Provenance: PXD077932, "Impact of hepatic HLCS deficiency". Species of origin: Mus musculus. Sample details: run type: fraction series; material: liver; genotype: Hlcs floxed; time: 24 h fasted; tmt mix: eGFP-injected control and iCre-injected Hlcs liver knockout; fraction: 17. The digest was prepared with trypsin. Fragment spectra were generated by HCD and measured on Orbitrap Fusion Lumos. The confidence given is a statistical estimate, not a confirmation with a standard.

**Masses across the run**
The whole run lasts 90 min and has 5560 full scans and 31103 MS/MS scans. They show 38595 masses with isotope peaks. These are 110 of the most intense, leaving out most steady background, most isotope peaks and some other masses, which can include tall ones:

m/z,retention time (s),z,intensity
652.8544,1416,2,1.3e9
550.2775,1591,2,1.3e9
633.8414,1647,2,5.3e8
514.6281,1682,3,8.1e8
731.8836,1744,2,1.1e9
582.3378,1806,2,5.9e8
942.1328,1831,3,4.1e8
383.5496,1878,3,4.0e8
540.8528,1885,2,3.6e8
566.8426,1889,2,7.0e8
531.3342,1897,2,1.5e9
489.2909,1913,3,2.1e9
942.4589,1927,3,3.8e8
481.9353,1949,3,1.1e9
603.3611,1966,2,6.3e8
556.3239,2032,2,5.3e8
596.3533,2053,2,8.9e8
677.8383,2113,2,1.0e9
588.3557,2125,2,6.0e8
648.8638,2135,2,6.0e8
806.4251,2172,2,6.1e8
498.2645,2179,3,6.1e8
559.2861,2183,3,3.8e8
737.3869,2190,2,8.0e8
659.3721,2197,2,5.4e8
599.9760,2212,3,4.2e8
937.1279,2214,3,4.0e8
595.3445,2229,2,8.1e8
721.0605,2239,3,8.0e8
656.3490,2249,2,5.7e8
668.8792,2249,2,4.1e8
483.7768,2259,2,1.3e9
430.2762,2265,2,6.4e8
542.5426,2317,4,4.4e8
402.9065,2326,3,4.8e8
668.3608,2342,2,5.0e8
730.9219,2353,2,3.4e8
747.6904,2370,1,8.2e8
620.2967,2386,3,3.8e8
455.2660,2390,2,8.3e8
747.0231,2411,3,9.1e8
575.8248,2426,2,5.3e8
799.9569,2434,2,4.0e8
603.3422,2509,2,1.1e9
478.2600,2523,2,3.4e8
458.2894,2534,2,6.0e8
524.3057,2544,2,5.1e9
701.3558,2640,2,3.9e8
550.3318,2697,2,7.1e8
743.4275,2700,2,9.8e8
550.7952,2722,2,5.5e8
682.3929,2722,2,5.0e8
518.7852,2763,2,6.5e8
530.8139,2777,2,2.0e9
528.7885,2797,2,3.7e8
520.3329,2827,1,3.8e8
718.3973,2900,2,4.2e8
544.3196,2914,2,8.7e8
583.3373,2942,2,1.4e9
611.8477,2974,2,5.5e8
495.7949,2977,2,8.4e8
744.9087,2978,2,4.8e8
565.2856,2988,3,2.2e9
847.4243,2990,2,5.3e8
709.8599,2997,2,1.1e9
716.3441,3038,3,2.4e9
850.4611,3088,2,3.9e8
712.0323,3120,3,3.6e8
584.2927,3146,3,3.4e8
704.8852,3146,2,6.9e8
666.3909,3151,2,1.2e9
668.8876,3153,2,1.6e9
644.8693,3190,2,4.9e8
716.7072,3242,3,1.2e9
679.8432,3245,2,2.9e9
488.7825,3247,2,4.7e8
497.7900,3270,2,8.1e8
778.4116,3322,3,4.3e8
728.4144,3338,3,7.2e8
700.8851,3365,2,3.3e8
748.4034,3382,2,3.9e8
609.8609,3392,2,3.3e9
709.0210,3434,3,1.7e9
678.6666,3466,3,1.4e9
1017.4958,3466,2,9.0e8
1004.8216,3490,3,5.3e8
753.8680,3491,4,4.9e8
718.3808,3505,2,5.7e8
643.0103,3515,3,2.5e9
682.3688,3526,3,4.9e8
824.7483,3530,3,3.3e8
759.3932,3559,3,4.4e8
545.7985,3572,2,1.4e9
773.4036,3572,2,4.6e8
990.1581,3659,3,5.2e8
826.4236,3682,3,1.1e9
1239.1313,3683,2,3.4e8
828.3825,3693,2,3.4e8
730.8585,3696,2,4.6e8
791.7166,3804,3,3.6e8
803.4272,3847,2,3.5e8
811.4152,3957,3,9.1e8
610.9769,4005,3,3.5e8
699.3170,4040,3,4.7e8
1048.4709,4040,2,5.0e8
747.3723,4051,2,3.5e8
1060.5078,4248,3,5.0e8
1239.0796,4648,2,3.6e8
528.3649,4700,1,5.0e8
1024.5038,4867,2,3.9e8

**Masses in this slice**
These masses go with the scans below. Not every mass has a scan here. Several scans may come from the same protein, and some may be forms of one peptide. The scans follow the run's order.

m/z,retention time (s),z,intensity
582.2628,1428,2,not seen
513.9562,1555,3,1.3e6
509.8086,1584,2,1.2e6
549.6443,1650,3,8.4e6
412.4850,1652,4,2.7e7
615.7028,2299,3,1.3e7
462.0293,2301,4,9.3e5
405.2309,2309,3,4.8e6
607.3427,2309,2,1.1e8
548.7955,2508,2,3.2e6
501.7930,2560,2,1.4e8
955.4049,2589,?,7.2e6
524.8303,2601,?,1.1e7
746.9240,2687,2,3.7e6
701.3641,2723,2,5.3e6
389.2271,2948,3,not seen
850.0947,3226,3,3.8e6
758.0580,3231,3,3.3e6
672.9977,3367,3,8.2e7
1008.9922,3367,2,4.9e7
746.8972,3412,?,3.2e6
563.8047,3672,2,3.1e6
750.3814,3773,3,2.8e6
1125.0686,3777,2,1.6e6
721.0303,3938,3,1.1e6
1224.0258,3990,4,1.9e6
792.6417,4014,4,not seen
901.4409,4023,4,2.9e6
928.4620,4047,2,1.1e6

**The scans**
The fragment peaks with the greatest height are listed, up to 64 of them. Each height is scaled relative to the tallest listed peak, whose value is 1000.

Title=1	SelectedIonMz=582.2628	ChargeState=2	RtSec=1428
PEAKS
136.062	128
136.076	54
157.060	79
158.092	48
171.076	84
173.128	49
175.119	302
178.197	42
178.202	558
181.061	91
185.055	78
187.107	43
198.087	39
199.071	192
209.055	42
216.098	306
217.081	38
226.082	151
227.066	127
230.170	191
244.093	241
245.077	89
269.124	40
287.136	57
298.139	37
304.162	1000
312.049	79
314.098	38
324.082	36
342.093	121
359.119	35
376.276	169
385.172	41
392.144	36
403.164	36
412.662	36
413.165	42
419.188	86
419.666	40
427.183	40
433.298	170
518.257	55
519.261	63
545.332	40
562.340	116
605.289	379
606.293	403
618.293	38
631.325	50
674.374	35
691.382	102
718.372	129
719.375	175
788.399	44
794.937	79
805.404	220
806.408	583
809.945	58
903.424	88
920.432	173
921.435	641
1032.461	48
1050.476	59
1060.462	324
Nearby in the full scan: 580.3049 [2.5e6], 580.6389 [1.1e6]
Assigned peaks: y1 at 175.119; y2 at 304.162; y3 at 419.188; y4 at 518.257; y5 at 605.289; y6 at 718.372; y7 at 805.404; y8 at 920.432; b2 at 244.093; b3 at 359.119; y1-NH3 at 158.092; y2-NH3 at 287.136; b2-H2O at 226.082; b2-NH3 at 227.066; b3-NH3 at 342.093; a2 at 216.098
Shortlist:
  NEDSLSVDER (prob. 99%)
Protein: Complement component C6 (C6, E9Q6D8)

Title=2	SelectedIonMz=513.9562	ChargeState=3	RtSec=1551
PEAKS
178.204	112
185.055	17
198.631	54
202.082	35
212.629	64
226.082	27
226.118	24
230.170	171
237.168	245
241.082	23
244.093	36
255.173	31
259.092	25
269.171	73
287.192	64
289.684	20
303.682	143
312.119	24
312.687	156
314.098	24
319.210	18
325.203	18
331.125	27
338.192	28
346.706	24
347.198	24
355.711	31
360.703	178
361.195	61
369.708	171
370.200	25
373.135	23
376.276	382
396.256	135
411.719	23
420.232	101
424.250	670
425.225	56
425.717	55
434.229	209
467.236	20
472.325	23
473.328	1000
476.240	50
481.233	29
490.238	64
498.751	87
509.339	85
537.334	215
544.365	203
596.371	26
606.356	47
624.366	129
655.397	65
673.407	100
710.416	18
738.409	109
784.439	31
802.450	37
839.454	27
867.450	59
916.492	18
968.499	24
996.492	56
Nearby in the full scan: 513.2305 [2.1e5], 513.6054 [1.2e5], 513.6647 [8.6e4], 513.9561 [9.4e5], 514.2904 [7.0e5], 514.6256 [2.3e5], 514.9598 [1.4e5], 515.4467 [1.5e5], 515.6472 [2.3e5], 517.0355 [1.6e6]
Assigned peaks: y1 at 376.276; y2 at 473.328; y2++ at 237.168; y3 at 544.365; y4 at 673.407; y5 at 802.450; y6 at 916.492; b1 at 287.192; b2 at 424.250; b2++ at 212.629; b3 at 537.334; b3++ at 269.171; b4 at 624.366; b4++ at 312.687; b5 at 738.409; b5++ at 369.708; b6 at 867.450; b6++ at 434.229; b7 at 996.492; b7++ at 498.751; y4-H2O at 655.397; y5-H2O at 784.439; b4-H2O at 606.356; b4-H2O++ at 303.682; b5-H2O++ at 360.703; b5-NH3++ at 361.195; b6-H2O++ at 425.225; b6-NH3++ at 425.717; b7-NH3++ at 490.238; a2 at 396.256; a3 at 509.339; a4 at 596.371; a5 at 710.416; a6 at 839.454; a7 at 968.499; internal SN at 202.082; internal NE-H2O at 226.082; internal EE-H2O at 241.082; internal NE at 244.093; internal EE at 259.092; internal SNE at 331.125; internal NEE at 373.135; whole tag at 230.170
Shortlist:
  (tmt)-GHLSNEEAPK(tmt) (prob. 99%)
Protein: Death-inducer obliterator 1 (Dido1, Q8C9B9)

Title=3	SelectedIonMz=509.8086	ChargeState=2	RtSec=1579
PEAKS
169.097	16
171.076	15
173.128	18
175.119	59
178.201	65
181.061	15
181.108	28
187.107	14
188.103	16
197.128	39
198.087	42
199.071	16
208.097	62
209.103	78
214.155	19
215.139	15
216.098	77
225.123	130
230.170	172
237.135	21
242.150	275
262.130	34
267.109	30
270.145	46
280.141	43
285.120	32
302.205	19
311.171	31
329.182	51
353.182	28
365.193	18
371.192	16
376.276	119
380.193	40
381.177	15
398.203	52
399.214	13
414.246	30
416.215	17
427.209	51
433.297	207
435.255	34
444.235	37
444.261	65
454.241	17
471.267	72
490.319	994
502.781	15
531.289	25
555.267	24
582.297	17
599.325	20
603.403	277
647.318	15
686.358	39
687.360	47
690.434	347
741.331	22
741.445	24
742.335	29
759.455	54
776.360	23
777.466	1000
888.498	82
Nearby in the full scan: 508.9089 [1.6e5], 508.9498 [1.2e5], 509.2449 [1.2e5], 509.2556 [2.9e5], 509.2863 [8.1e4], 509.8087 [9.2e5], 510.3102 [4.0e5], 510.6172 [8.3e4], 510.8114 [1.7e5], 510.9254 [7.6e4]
Assigned peaks: y1 at 376.276; y2 at 433.297; y3 at 490.319; y4 at 603.403; y4++ at 302.205; y5 at 690.434; y6 at 777.466; b2 at 242.150; b3 at 329.182; b4 at 416.215; y6-H2O at 759.455; y7-NH3 at 888.498; y7-H2O++ at 444.261; b2-NH3 at 225.123; b3-H2O at 311.171; b4-H2O at 398.203; a2 at 214.155; internal QS-CO at 188.103; internal QS-H2O at 198.087; internal QS at 216.098; whole tag at 230.170
Shortlist:
  IQSSLGGK(tmt) (prob. 99%)
Protein: Long-chain-fatty-acid--CoA ligase 1 (Acsl1, P41216)

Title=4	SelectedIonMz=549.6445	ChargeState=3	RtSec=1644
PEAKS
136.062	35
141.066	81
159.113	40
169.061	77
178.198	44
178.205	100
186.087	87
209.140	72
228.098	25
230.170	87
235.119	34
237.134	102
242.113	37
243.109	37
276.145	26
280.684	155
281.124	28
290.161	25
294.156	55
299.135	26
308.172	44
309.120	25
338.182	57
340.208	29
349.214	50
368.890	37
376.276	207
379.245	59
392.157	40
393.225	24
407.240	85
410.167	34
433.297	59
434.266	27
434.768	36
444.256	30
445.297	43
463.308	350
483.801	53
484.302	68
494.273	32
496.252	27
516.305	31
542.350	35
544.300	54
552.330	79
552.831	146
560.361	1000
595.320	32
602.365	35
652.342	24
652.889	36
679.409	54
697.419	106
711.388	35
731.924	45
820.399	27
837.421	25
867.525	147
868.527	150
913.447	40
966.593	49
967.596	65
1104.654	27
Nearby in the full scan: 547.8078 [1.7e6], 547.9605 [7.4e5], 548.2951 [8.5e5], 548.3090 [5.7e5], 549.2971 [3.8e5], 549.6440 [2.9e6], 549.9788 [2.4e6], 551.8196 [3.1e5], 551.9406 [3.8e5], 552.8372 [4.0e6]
Assigned peaks: y1 at 376.276; y2 at 463.308; y3 at 560.361; y3++ at 280.684; y4 at 697.419; y4++ at 349.214; y6 at 867.525; y6++ at 434.266; y7 at 966.593; y7++ at 483.801; y8++ at 552.330; b2 at 186.087; b3 at 243.109; b9 at 837.421; y2-H2O at 445.297; y3-H2O at 542.350; y4-H2O at 679.409; y4-H2O++ at 340.208; b2-NH3 at 169.061; b9-NH3 at 820.399; internal VH-CO at 209.140; internal HP at 235.119; internal VH at 237.134; internal HVG at 294.156; internal GIH at 308.172; internal TVH at 338.182; internal VHVG at 393.225; internal HVGI at 407.240; whole tag at 230.170; y6 13C at 868.527
Shortlist:
  ANGTTVHVGIHPSK(tmt) (prob. 99%)
Protein: Large ribosomal subunit protein uL24 (Rpl26, P61255)

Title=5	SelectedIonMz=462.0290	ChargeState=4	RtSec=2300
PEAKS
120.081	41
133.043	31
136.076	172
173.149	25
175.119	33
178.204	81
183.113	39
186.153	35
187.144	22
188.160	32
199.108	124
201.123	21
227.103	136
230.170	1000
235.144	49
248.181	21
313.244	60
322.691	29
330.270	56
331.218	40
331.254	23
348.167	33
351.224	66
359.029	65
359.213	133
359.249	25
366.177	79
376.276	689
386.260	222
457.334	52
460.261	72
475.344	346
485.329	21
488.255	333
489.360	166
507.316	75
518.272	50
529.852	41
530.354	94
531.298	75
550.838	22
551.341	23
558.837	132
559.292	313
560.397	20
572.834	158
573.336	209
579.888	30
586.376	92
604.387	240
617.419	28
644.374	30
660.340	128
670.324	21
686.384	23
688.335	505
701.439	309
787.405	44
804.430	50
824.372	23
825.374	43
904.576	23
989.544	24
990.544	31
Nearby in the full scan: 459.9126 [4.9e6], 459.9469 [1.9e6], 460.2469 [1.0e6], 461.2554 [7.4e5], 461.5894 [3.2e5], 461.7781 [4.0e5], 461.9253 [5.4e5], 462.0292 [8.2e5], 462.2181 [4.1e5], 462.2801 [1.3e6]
Assigned peaks: y1 at 376.276; y2 at 475.344; y3 at 604.387; y4 at 701.439; y4++ at 351.224; y5++ at 529.852; b1 at 359.213; b2 at 488.255; b3 at 559.292; b4 at 688.335; b5 at 787.405; b6++ at 572.834; y1-NH3 at 359.249; y2-H2O at 457.334; y3-H2O at 586.376; b4-H2O at 670.324; a1 at 331.218; a2 at 460.261; a3 at 531.298; a4 at 660.340; internal PE-CO at 199.108; internal PE at 227.103; whole tag at 230.170; b6++ 13C at 573.336
Shortlist:
  (tmt)-EEAEVK(tmt)PEVK(tmt) (prob. 99%)
Protein: Eukaryotic translation initiation factor 3 subunit J-A (Eif3j1, Q3UGC7) (or a close relative)

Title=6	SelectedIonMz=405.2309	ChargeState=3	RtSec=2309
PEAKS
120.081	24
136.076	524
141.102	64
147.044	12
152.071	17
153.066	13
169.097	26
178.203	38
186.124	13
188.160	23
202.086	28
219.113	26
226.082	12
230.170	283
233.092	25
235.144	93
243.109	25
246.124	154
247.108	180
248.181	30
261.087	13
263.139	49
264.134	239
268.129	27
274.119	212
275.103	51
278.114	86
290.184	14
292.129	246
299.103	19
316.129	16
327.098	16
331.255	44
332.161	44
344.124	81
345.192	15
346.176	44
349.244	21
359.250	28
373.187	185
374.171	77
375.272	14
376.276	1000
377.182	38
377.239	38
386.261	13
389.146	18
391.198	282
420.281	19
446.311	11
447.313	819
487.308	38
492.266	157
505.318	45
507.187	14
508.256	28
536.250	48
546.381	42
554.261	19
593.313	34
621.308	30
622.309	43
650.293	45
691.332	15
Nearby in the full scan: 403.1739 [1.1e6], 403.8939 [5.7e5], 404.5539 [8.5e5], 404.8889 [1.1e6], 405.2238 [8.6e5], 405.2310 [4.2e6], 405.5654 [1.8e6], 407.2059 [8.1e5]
Assigned peaks: y1 at 376.276; y2 at 447.313; y3 at 546.381; b2 at 292.129; b3 at 391.198; b4 at 554.261; y1-NH3 at 359.250; b2-H2O at 274.119; b2-NH3 at 275.103; b3-H2O at 373.187; b3-NH3 at 374.171; b4-H2O at 536.250; b5-H2O at 650.293; a2 at 264.134; internal YV-CO at 235.144; internal YV at 263.139; internal YN at 278.114; internal VYN at 377.182; imm. Y at 136.076; whole tag at 230.170
Shortlist:
  QYVYNVAK(tmt) (prob. 99%)
Protein: Isovaleryl-CoA dehydrogenase, mitochondrial (Ivd, Q9JHI5)

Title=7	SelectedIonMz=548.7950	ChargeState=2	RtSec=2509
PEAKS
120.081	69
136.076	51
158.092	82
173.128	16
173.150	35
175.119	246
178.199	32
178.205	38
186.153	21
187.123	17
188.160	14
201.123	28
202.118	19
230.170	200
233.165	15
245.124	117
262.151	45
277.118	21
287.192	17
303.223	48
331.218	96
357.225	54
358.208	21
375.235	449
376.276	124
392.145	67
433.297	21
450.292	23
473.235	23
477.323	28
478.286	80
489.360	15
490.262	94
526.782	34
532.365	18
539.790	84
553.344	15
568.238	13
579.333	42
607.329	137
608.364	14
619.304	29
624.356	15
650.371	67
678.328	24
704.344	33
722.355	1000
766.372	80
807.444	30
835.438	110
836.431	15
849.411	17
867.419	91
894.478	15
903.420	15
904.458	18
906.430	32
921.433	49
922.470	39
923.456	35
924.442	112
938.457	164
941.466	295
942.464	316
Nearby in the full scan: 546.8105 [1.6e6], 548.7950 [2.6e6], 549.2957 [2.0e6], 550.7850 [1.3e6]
Assigned peaks: y1 at 175.119; y2 at 262.151; y3 at 375.235; y4 at 490.262; y5 at 619.304; y6 at 766.372; b1 at 331.218; b2 at 478.286; b3 at 607.329; b4 at 722.355; b5 at 835.438; b6 at 922.470; y1-NH3 at 158.092; y2-NH3 at 245.124; y3-H2O at 357.225; y3-NH3 at 358.208; y4-NH3 at 473.235; b4-H2O at 704.344; b6-H2O at 904.458; a1 at 303.223; a2 at 450.292; a3 at 579.333; a5 at 807.444; a6 at 894.478; parent-H2O++ at 539.790; internal IS-CO at 173.128; internal IS at 201.123; internal FE at 277.118; internal FED at 392.145; imm. F at 120.081; whole tag at 230.170
Shortlist:
  (tmt)-TFEDISR (prob. 99%)
Protein: Sucrase-isomaltase, intestinal (Mgam, A0A571BF69)

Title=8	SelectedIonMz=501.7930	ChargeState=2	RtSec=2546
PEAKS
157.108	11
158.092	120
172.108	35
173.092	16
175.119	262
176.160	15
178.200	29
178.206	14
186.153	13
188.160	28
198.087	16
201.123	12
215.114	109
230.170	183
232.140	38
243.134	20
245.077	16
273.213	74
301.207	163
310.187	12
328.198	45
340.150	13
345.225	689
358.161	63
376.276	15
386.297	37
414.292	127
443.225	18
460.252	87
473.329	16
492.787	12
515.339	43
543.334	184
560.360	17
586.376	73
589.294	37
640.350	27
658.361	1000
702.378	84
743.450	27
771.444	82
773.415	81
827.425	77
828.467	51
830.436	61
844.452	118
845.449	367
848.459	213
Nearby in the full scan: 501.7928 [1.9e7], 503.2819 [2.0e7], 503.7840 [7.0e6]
Assigned peaks: y1 at 175.119; y2 at 232.140; y3 at 345.225; y4 at 460.252; y5 at 589.294; y6 at 702.378; b1 at 301.207; b2 at 414.292; b3 at 543.334; b4 at 658.361; b5 at 771.444; b6 at 828.467; y1-H2O at 157.108; y1-NH3 at 158.092; y2-NH3 at 215.114; y3-NH3 at 328.198; y4-NH3 at 443.225; b4-H2O at 640.350; a1 at 273.213; a2 at 386.297; a3 at 515.339; a5 at 743.450; parent-H2O++ at 492.787; internal LE at 243.134; internal ED at 245.077; internal LED-H2O at 340.150; internal LED at 358.161; whole tag at 230.170
Shortlist:
  (tmt)-ALEDLGR (prob. 99%)
Protein: Long-chain-fatty-acid--CoA ligase 1 (Acsl1, P41216)

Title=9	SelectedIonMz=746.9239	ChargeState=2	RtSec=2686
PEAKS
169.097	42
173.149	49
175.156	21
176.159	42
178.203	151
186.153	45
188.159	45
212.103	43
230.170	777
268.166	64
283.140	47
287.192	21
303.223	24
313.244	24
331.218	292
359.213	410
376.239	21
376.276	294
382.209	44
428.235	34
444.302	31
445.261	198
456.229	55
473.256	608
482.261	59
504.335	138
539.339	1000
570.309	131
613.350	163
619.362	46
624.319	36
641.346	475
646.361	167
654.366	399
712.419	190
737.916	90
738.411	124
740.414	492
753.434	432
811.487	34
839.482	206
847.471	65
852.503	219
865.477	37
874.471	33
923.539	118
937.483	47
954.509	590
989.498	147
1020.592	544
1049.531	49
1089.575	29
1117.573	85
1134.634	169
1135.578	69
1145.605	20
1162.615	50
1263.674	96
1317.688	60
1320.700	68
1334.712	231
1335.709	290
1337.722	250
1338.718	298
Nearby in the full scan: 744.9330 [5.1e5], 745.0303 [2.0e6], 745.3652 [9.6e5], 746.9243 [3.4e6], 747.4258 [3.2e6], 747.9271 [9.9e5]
Assigned peaks: y1 at 376.276; y2 at 539.339; y3 at 654.366; y4 at 753.434; y5 at 852.503; y6 at 923.539; y7 at 1020.592; y8 at 1134.634; b1 at 359.213; b2 at 473.256; b3 at 570.309; b4 at 641.346; b5 at 740.414; b6 at 839.482; b7 at 954.509; b8 at 1117.573; b2-NH3 at 456.229; b4-NH3 at 624.319; b7-NH3 at 937.483; a1 at 331.218; a2 at 445.261; a4 at 613.350; a5 at 712.419; a6 at 811.487; a8 at 1089.575; parent-H2O++ at 737.916; parent-NH3++ at 738.411; internal PA at 169.097; internal NP at 212.103; internal PAV at 268.166; internal NPA at 283.140; internal NPAV at 382.209; internal PAVVD at 482.261; whole tag at 230.170
Shortlist:
  (tmt)-ENPAVVDYK(tmt) (prob. 99%)
Protein: Complement component C6 (C6, E9Q6D8)

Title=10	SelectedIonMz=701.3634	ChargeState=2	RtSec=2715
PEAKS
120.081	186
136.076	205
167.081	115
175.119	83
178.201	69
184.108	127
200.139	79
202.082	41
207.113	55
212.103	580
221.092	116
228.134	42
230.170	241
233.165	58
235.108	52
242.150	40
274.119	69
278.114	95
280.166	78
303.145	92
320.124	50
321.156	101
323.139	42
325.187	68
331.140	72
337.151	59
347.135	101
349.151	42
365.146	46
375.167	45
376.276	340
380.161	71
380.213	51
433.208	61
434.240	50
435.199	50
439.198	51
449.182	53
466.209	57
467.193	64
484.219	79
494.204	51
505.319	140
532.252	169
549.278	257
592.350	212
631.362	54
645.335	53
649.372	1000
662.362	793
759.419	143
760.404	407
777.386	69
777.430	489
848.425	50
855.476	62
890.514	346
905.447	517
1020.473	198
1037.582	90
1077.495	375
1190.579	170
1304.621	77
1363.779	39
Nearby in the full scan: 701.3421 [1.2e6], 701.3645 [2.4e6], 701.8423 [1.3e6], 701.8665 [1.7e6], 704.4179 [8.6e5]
Assigned peaks: y1 at 376.276; y2 at 505.319; y3 at 592.350; y4 at 649.372; y5 at 777.430; y6 at 890.514; y7 at 1037.582; b2 at 221.092; b3 at 278.114; b4 at 365.146; y4-H2O at 631.362; y5-H2O at 759.419; y5-NH3 at 760.404; y5-H2O++ at 380.213; b4-H2O at 347.135; b5-H2O at 494.204; a4 at 337.151; internal GGS at 202.082; internal SF-CO at 207.113; internal SF at 235.108; internal LQ at 242.150; internal GGSF at 349.151; imm. F at 120.081; imm. Y at 136.076; whole tag at 230.170
Shortlist:
  YGGSFLQGSEK(tmt) (prob. 99%)
Protein: Complement component C6 (C6, E9Q6D8)

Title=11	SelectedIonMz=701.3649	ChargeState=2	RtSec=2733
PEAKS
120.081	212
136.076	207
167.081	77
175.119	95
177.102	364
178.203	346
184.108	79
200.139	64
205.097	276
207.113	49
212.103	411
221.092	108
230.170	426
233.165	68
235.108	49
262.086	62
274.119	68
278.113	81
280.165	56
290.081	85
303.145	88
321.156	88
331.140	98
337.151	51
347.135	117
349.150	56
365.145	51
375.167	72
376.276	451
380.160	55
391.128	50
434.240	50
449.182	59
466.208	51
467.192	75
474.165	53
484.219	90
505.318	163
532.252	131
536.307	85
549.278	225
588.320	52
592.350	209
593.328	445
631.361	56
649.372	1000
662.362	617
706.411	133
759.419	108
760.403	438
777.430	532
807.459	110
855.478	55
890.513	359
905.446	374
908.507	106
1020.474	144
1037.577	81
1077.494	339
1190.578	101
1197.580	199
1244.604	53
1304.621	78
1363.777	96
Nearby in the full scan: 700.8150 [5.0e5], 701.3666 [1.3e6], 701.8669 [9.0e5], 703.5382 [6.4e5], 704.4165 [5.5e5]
The same precursor as scan 10 and at about the same time. The peaks in common include that scan's b4, y1, y2, y3, y4, y5, y6 and y7.
Assigned peaks: y1 at 376.276; y2 at 505.318; y3 at 592.350; y4 at 649.372; y5 at 777.430; y6 at 890.513; y7 at 1037.577; b2 at 221.092; b3 at 278.113; b4 at 365.145; y4-H2O at 631.361; y5-H2O at 759.419; y5-NH3 at 760.403; b4-H2O at 347.135; a4 at 337.151; internal GGSF at 349.150; imm. F at 120.081; imm. Y at 136.076; whole tag at 230.170
Shortlist:
  YGGSFLQGSEK(tmt) (prob. 99%)
Protein: Complement component C6 (C6, E9Q6D8)

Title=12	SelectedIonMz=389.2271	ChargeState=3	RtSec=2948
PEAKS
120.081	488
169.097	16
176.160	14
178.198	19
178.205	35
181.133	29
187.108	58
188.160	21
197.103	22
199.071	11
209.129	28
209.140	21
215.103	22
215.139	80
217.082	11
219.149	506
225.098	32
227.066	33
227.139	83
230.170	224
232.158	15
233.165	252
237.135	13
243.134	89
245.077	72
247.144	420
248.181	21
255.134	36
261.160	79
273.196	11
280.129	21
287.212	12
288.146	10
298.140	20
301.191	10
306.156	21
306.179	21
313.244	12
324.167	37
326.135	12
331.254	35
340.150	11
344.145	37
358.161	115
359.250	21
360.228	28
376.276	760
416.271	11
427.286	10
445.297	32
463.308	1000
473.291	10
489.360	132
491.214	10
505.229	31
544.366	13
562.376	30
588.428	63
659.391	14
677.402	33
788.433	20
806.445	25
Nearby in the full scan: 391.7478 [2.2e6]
Assigned peaks: y1 at 376.276; y2 at 463.308; y2++ at 232.158; y3 at 562.376; y4 at 677.402; y5 at 806.445; b2 at 247.144; b3 at 360.228; y1-NH3 at 359.250; y2-H2O at 445.297; y3-H2O at 544.366; y4-H2O at 659.391; y5-H2O at 788.433; a2 at 219.149; internal VS-H2O at 169.097; internal VS at 187.108; internal DV at 215.103; internal IE-CO at 215.139; internal ED-CO at 217.082; internal ED-H2O at 227.066; internal FI-CO at 233.165; internal IE at 243.134; internal ED at 245.077; internal FI at 261.160; internal EDV-H2O at 326.135; internal IED-H2O at 340.150; internal EDV at 344.145; internal IED at 358.161; internal FIED at 505.229; imm. F at 120.081; whole tag at 230.170
Shortlist:
  VFIEDVSK(tmt) (prob. 99%)
Protein: Argininosuccinate synthase (Ass1, P16460)

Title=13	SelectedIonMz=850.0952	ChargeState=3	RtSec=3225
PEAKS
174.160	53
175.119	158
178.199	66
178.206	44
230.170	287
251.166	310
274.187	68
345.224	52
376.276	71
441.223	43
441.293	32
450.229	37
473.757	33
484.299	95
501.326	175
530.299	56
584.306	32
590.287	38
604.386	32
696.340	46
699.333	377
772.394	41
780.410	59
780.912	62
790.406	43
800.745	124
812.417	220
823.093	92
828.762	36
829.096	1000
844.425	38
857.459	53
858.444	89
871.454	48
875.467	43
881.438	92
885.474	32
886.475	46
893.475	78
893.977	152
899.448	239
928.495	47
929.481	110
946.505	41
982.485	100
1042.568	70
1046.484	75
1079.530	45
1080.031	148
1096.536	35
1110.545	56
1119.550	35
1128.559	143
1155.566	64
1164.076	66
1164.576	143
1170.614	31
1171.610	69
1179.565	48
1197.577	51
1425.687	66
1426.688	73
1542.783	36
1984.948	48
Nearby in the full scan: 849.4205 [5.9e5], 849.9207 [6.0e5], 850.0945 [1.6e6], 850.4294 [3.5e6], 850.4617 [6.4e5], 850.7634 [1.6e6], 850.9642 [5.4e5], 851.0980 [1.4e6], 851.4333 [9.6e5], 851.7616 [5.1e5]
Assigned peaks: y1 at 175.119; y4 at 501.326; y4++ at 251.166; y8 at 875.467; y9 at 946.505; y9++ at 473.757; y10++ at 530.299; b3 at 584.306; b4 at 699.333; b5 at 812.417; b6 at 899.448; b7 at 1046.484; y4-NH3 at 484.299; y8-H2O at 857.459; y8-NH3 at 858.444; y9-H2O at 928.495; y9-NH3 at 929.481; y10-NH3 at 1042.568; y11-H2O at 1170.614; y11-NH3 at 1171.610; b6-H2O at 881.438; b7-CH4SO at 982.485; b8-CH4SO at 1110.545; b9-CH4SO at 1197.577; b11-CH4SO at 1425.687; a6 at 871.454; parent-CH4SO+++ at 828.762; parent-NH3+++ at 844.425; whole tag at 230.170; b11-CH4SO 13C at 1426.688
Shortlist:
  (tmt)-PPC(cam)DLSM(ox)QSVEIAGTTDGIRR (prob. 99%)
Protein: Long-chain-fatty-acid--CoA ligase 1 (Acsl1, P41216)

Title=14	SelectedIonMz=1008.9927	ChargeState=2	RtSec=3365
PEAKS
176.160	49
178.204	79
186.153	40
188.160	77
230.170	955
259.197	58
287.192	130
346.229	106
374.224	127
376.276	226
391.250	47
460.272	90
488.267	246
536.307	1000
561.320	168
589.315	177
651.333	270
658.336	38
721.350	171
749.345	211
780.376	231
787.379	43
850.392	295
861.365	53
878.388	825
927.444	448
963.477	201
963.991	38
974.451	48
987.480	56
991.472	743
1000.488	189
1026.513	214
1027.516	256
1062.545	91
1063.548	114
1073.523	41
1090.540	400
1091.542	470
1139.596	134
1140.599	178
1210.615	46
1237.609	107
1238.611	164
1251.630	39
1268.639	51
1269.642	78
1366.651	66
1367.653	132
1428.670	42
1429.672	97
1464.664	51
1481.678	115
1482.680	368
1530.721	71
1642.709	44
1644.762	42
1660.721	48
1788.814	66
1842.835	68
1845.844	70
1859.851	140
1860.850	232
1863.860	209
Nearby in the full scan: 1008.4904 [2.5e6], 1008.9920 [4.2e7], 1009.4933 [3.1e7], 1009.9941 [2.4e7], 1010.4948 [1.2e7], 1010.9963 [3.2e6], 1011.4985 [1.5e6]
Assigned peaks: y1 at 376.276; y2 at 536.307; y3 at 651.333; y4 at 780.376; y5 at 927.444; y6 at 1026.513; y7 at 1139.596; y8 at 1268.639; y9 at 1428.670; b1 at 287.192; b2 at 374.224; b3 at 488.267; b4 at 589.315; b5 at 749.345; b6 at 878.388; b7 at 991.472; b8 at 1090.540; b9 at 1237.609; b10 at 1366.651; b11 at 1481.678; b6-NH3 at 861.365; b7-NH3 at 974.451; b8-NH3 at 1073.523; b11-NH3 at 1464.664; a1 at 259.197; a2 at 346.229; a3 at 460.272; a4 at 561.320; a5 at 721.350; a6 at 850.392; a7 at 963.477; a8 at 1062.545; parent-NH3++ at 1000.488; whole tag at 230.170; y6 13C at 1027.516; a8 13C at 1063.548; b8 13C at 1091.542; y7 13C at 1140.599; y8 13C at 1269.642
Shortlist:
  (tmt)-GSNTC(cam)ELVFEDC(cam)K(tmt) (prob. 99%)
Protein: Isovaleryl-CoA dehydrogenase, mitochondrial (Ivd, Q9JHI5)

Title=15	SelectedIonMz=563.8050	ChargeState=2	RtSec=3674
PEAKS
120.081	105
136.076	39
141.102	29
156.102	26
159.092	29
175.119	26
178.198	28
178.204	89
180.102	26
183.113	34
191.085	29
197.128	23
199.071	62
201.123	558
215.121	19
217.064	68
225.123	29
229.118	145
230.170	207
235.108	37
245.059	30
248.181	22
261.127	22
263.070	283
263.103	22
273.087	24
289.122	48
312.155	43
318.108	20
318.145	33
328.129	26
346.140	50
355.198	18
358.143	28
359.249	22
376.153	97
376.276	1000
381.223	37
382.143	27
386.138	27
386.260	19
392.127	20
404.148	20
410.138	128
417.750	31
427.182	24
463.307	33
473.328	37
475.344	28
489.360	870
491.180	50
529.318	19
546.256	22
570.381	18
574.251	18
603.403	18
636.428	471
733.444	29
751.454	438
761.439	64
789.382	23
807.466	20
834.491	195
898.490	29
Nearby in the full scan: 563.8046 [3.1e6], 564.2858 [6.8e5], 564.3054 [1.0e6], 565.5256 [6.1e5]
Assigned peaks: y1 at 376.276; y2 at 489.360; y3 at 636.428; y4 at 751.454; y5 at 898.490; b2 at 229.118; b3 at 376.153; b4 at 491.180; y1-NH3 at 359.249; y4-H2O at 733.444; y5-CH4SO at 834.491; b3-CH4SO at 312.155; b3-H2O at 358.143; b4-CH4SO at 427.182; b5-CH4SO at 574.251; a2 at 201.123; internal DF-CO at 235.108; internal IM(ox) at 261.127; internal M(ox)D at 263.070; internal DF at 263.103; internal M(ox)DF at 410.138; imm. F at 120.081; whole tag at 230.170
Shortlist:
  DIM(ox)DFLK(tmt) (prob. 99%)
Protein: UDP-glucuronosyltransferase 3A2 (Ugt3a2, Q8JZZ0)

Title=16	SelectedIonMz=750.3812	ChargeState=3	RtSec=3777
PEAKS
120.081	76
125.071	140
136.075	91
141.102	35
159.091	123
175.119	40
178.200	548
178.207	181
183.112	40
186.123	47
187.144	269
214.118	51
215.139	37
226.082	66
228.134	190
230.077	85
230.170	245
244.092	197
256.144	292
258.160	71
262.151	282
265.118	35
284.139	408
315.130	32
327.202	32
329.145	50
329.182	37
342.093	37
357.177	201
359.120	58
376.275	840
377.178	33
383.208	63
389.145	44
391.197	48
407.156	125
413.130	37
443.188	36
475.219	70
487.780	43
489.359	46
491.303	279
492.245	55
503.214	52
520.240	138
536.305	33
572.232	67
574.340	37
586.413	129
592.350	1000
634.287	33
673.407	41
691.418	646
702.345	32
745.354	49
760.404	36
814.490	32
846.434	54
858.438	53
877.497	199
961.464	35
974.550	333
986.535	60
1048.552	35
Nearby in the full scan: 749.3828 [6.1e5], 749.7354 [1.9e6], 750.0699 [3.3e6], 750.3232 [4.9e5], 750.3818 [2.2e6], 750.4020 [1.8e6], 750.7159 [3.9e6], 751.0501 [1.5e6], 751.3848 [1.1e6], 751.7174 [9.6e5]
Assigned peaks: y1 at 376.275; y2 at 491.303; y3 at 592.350; y4 at 691.418; y5 at 877.497; y6 at 974.550; y6++ at 487.780; b2 at 228.134; b3 at 357.177; b4 at 520.240; b7 at 846.434; b8 at 961.464; y3-H2O at 574.340; y4-H2O at 673.407; b4-NH3 at 503.214; a3 at 329.182; a4 at 492.245; internal NV-CO at 186.123; internal NV at 214.118; internal NE-H2O at 226.082; internal DN at 230.077; internal NE at 244.092; internal PW-CO at 256.144; internal PW at 284.139; internal NEA at 315.130; internal INV at 327.202; internal NVD at 329.145; internal DNE at 359.120; internal PWV at 383.208; internal NEY-H2O at 389.145; internal YIN at 391.197; internal NEY at 407.156; internal NVDN at 443.188; imm. Y at 136.075; imm. W at 159.091; whole tag at 230.170
Shortlist:
  INEYINVDNEAPWVTDK(tmt) (prob. 99%)
Protein: ATP-binding cassette sub-family C member 2 (Abcc2, Q8VI47)

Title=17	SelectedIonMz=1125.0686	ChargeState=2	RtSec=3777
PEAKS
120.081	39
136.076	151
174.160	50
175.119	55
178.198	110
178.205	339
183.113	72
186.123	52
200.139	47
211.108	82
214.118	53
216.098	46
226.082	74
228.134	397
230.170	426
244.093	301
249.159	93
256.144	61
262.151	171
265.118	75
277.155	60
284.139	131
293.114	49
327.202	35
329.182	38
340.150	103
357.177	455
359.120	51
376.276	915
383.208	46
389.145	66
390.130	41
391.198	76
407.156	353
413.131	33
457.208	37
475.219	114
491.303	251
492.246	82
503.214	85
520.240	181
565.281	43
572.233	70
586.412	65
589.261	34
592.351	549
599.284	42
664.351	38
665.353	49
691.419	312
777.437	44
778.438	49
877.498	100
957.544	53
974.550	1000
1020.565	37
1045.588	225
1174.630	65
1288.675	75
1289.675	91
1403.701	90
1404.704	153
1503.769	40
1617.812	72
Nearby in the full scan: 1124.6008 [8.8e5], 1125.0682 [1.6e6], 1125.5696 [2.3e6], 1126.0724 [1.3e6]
Same neutral mass as scan 16, in a different charge state and at about the same time. The peaks in common include scan 16's b3, b4, y1, y2, y3, y4, y5 and y6.
Assigned peaks: y1 at 376.276; y2 at 491.303; y3 at 592.351; y4 at 691.419; y5 at 877.498; y6 at 974.550; y7 at 1045.588; y8 at 1174.630; y9 at 1288.675; y10 at 1403.701; b2 at 228.134; b3 at 357.177; b4 at 520.240; b2-NH3 at 211.108; b3-NH3 at 340.150; b4-NH3 at 503.214; a2 at 200.139; a3 at 329.182; a4 at 492.246; internal NV-CO at 186.123; internal NV at 214.118; internal NE-CO at 216.098; internal NE-H2O at 226.082; internal NE at 244.093; internal YI-CO at 249.159; internal PW-CO at 256.144; internal EY-CO at 265.118; internal YI at 277.155; internal PW at 284.139; internal EY at 293.114; internal INV at 327.202; internal DNE at 359.120; internal PWV at 383.208; internal NEY-H2O at 389.145; internal YIN at 391.198; internal NEY at 407.156; internal PWVTD at 599.284; imm. Y at 136.076; whole tag at 230.170; y9 13C at 1289.675; y10 13C at 1404.704
Shortlist:
  INEYINVDNEAPWVTDK(tmt) (prob. 99%)
Protein: ATP-binding cassette sub-family C member 2 (Abcc2, Q8VI47)

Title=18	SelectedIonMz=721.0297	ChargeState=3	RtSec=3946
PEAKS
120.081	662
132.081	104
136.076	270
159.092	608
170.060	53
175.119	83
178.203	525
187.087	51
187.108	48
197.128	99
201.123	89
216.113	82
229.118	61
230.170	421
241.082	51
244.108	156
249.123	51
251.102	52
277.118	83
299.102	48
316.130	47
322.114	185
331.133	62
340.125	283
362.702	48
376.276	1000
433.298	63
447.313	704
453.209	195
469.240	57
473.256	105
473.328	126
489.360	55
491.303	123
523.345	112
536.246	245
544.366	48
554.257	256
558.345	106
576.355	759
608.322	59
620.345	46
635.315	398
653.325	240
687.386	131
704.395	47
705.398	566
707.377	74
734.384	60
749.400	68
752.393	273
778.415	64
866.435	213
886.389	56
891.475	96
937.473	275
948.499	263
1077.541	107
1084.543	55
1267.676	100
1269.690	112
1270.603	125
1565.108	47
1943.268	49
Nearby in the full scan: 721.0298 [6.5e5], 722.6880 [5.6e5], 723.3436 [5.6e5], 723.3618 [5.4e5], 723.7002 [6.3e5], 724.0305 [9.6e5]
Assigned peaks: y1 at 376.276; y2 at 447.313; y3 at 576.355; y4 at 705.398; y5 at 891.475; y6 at 948.499; y7 at 1077.541; b3 at 340.125; b4 at 453.209; b5 at 554.257; b6 at 653.325; b7 at 752.393; b8 at 866.435; b9 at 937.473; b9++ at 469.240; b10 at 1084.543; b12 at 1270.603; y3-H2O at 558.345; y4-H2O at 687.386; b3-H2O at 322.114; b5-H2O at 536.246; b6-H2O at 635.315; b7-H2O at 734.384; internal TV at 201.123; internal GW-CO at 216.113; internal GW at 244.108; internal FE-CO at 249.123; internal FE at 277.118; internal WE at 316.130; imm. F at 120.081; imm. W at 159.092; whole tag at 230.170
Shortlist:
  SDHLTVVNAFEGWEEAK(tmt) (prob. 99%)
Protein: ATP-dependent DNA/RNA helicase DHX36 (Dhx36, Q8VHK9)

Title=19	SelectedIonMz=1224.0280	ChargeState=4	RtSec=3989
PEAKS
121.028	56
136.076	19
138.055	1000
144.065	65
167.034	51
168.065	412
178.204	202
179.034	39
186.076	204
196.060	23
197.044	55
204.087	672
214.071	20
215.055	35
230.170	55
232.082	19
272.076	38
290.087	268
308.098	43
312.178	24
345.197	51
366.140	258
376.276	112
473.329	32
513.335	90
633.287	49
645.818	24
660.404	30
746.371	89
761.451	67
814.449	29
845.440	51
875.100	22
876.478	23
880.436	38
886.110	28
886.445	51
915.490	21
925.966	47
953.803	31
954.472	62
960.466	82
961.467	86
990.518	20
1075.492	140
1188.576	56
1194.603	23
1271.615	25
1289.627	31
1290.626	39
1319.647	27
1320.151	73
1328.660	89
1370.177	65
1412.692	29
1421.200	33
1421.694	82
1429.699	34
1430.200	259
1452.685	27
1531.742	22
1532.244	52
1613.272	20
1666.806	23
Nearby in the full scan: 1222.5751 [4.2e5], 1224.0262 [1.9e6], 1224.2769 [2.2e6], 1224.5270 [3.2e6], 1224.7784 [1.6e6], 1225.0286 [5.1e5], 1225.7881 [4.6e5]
Assigned peaks: none made
Shortlist: no confident match

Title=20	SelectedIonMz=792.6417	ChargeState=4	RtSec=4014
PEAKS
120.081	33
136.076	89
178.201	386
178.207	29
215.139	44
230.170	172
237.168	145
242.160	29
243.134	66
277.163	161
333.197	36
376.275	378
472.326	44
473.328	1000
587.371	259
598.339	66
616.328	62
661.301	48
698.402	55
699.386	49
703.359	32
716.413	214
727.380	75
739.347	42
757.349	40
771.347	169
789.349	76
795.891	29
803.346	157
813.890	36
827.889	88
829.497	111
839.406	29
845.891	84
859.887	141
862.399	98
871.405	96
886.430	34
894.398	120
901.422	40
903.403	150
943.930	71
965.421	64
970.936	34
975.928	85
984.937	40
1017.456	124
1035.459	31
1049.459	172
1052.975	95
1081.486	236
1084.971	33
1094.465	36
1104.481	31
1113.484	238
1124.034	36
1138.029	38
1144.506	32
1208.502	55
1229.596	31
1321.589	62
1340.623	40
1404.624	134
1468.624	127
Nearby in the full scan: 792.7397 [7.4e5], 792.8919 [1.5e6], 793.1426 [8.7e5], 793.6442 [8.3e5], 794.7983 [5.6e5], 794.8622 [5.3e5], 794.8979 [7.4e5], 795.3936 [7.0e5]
Assigned peaks: y1 at 376.275; y2 at 473.328; y2++ at 237.168; y3 at 587.371; y4 at 716.413; y5 at 829.497; y14+++ at 616.328; b6 at 965.421; b7 at 1094.465; b8 at 1208.502; b9 at 1321.589; b10 at 1468.624; b11++ at 803.346; b12++ at 859.887; b13++ at 903.403; b14++ at 984.937; b15++ at 1049.459; b16++ at 1084.971; b17++ at 1113.484; y4-H2O at 698.402; y4-NH3 at 699.386; b10-CH4SO at 1404.624; b13-H2O++ at 894.398; b14-H2O++ at 975.928; b17-H2O++ at 1104.481; internal LE-CO at 215.139; internal LE at 243.134; imm. Y at 136.076; whole tag at 230.170
Shortlist:
  (tmt)-SPWSM(diox)DENLM(ox)HISYEAGILENPK(tmt) (prob. 45%)
  (tmt)-SPW(diox)SMDENLM(ox)HISYEAGILENPK(tmt) (prob. 40%)
  other (prob. 15%)
Too few site-determining ions to place the modification firmly.
Protein: Argininosuccinate synthase (Ass1, P16460)

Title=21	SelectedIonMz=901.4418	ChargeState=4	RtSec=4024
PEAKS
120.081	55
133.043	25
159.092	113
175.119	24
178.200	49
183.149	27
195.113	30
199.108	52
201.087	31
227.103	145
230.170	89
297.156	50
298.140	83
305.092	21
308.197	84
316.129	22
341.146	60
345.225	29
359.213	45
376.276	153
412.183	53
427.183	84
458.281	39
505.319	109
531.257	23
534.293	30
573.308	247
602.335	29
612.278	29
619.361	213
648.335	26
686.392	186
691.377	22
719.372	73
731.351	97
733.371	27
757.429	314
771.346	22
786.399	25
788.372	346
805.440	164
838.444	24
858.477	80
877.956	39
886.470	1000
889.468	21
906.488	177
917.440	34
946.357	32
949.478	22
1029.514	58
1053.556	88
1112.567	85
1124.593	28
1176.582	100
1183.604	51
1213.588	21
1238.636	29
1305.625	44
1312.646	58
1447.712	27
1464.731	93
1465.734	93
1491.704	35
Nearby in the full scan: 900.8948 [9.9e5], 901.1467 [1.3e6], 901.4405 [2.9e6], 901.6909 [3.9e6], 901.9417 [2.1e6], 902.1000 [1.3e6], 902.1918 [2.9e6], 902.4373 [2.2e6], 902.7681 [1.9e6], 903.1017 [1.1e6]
Assigned peaks: y1 at 376.276; y2 at 505.319; y3 at 619.361; y4 at 805.440; y5 at 906.488; y6 at 1053.556; y7 at 1124.593; y8 at 1238.636; y10 at 1464.731; b1 at 359.213; b2 at 458.281; b3 at 573.308; b4 at 686.392; b5 at 757.429; b6 at 886.470; b8 at 1112.567; b9 at 1183.604; b10 at 1312.646; y3-NH3 at 602.335; y5-NH3 at 889.468; y10-NH3 at 1447.712; y13-NH3++ at 877.956; a6 at 858.477; internal PP at 195.113; internal EP-CO at 199.108; internal AE at 201.087; internal EP at 227.103; internal AEP at 298.140; internal SGC(cam) at 305.092; internal PPL at 308.197; internal PEN at 341.146; internal PENA at 412.183; internal AEPE at 427.183; internal PPLPE at 534.293; internal PPLPEN at 648.335; imm. F at 120.081; imm. C(cam) at 133.043; imm. W at 159.092; whole tag at 230.170; y10 13C at 1465.734
Shortlist:
  (tmt)-EVDLAEPEAESGC(cam)SQPPLPENAFTWNEK(tmt) (prob. 99%)
Protein: Complement component C6 (C6, E9Q6D8)

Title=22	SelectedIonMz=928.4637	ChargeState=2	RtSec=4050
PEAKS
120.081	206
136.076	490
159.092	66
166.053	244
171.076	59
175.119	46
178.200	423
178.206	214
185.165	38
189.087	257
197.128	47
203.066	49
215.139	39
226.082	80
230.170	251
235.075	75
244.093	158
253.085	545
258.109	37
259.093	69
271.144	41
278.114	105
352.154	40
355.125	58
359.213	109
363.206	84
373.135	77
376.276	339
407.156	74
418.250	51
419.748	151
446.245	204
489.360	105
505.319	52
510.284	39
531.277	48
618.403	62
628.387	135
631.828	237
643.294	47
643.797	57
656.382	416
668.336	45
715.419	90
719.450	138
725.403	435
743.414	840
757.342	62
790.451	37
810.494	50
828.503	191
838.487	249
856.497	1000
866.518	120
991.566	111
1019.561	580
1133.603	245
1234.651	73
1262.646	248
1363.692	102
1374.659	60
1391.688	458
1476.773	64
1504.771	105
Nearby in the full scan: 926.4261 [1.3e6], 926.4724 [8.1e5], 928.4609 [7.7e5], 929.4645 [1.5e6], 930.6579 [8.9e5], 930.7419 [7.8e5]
Assigned peaks: y1 at 166.053; y2 at 253.085; y3 at 352.154; b1 at 359.213; b2 at 446.245; b4 at 656.382; b5 at 743.414; b6 at 856.497; b7 at 1019.561; b8 at 1133.603; b9 at 1262.646; b10 at 1391.688; b11 at 1504.771; y2-CH4SO at 189.087; y2-H2O at 235.075; b5-H2O at 725.403; b6-H2O at 838.487; b10-NH3 at 1374.659; a2 at 418.250; a4 at 628.387; a5 at 715.419; a6 at 828.503; a7 at 991.566; a9 at 1234.651; a10 at 1363.692; a11 at 1476.773; internal NE-H2O at 226.082; internal NE at 244.093; internal EE at 259.093; internal YN at 278.114; internal NEE-H2O at 355.125; internal NEE at 373.135; internal YNE at 407.156; imm. Y at 136.076; whole tag at 230.170
Shortlist:
  (tmt)-ESPLSLYNEELVSM(ox) (prob. 99%)
Protein: Argininosuccinate synthase (Ass1, P16460)

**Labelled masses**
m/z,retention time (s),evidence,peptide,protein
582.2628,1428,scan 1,NEDSLSVDER,C6
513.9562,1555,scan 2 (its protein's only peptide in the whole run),(tmt)-GHLSNEEAPK(tmt),Dido1 (rests on one peptide)
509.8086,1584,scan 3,IQSSLGGK(tmt),Acsl1
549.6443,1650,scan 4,ANGTTVHVGIHPSK(tmt),Rpl26
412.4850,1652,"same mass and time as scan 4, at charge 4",ANGTTVHVGIHPSK(tmt),Rpl26
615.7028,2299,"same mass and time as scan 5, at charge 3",(tmt)-EEAEVK(tmt)PEVK(tmt),Eif3j1 (or a close relative)
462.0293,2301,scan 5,(tmt)-EEAEVK(tmt)PEVK(tmt),Eif3j1 (or a close relative)
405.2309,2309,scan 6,QYVYNVAK(tmt),Ivd
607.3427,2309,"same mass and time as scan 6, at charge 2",QYVYNVAK(tmt),Ivd
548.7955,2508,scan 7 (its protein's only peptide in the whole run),(tmt)-TFEDISR,Mgam (rests on one peptide)
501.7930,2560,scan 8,(tmt)-ALEDLGR,Acsl1
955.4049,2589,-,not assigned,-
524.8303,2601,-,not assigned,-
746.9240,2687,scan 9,(tmt)-ENPAVVDYK(tmt),C6
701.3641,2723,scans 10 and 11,YGGSFLQGSEK(tmt),C6
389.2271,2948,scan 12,VFIEDVSK(tmt),Ass1
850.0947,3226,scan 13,(tmt)-PPC(cam)DLSM(ox)QSVEIAGTTDGIRR,Acsl1
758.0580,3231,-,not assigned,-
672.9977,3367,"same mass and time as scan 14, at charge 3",(tmt)-GSNTC(cam)ELVFEDC(cam)K(tmt),Ivd
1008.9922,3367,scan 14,(tmt)-GSNTC(cam)ELVFEDC(cam)K(tmt),Ivd
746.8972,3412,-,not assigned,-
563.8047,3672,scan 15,DIM(ox)DFLK(tmt),Ugt3a2
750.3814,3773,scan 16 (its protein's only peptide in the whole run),INEYINVDNEAPWVTDK(tmt),Abcc2 (rests on one peptide)
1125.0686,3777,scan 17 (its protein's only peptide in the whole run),INEYINVDNEAPWVTDK(tmt),Abcc2 (rests on one peptide)
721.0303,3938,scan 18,SDHLTVVNAFEGWEEAK(tmt),Dhx36
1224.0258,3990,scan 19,not assigned,-
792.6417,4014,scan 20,(tmt)-SPWSM(diox)DENLM(ox)HISYEAGILENPK(tmt) (site uncertain),Ass1
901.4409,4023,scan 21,(tmt)-EVDLAEPEAESGC(cam)SQPPLPENAFTWNEK(tmt),C6
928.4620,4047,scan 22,(tmt)-ESPLSLYNEELVSM(ox),Ass1

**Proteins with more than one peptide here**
- Scans 1, 9, 10, 11 and 21: 4 peptides of Complement component C6 (C6, E9Q6D8). These scans cover residues 266-275, 429-439, 478-486 and 632-659 of its 934 residues.
- Scans 3, 8 and 13: 3 peptides of Long-chain-fatty-acid--CoA ligase 1 (Acsl1, P41216). These scans cover residues 53-73, 251-257 and 421-428 of its 699 residues.
- Scans 6 and 14: 2 peptides of Isovaleryl-CoA dehydrogenase, mitochondrial (Ivd, Q9JHI5). These scans cover residues 248-260 and 339-346 of its 424 residues.
- Scans 12, 20 and 22: 3 peptides of Argininosuccinate synthase (Ass1, P16460). These scans cover residues 59-66, 177-199 and 364-377 of its 412 residues.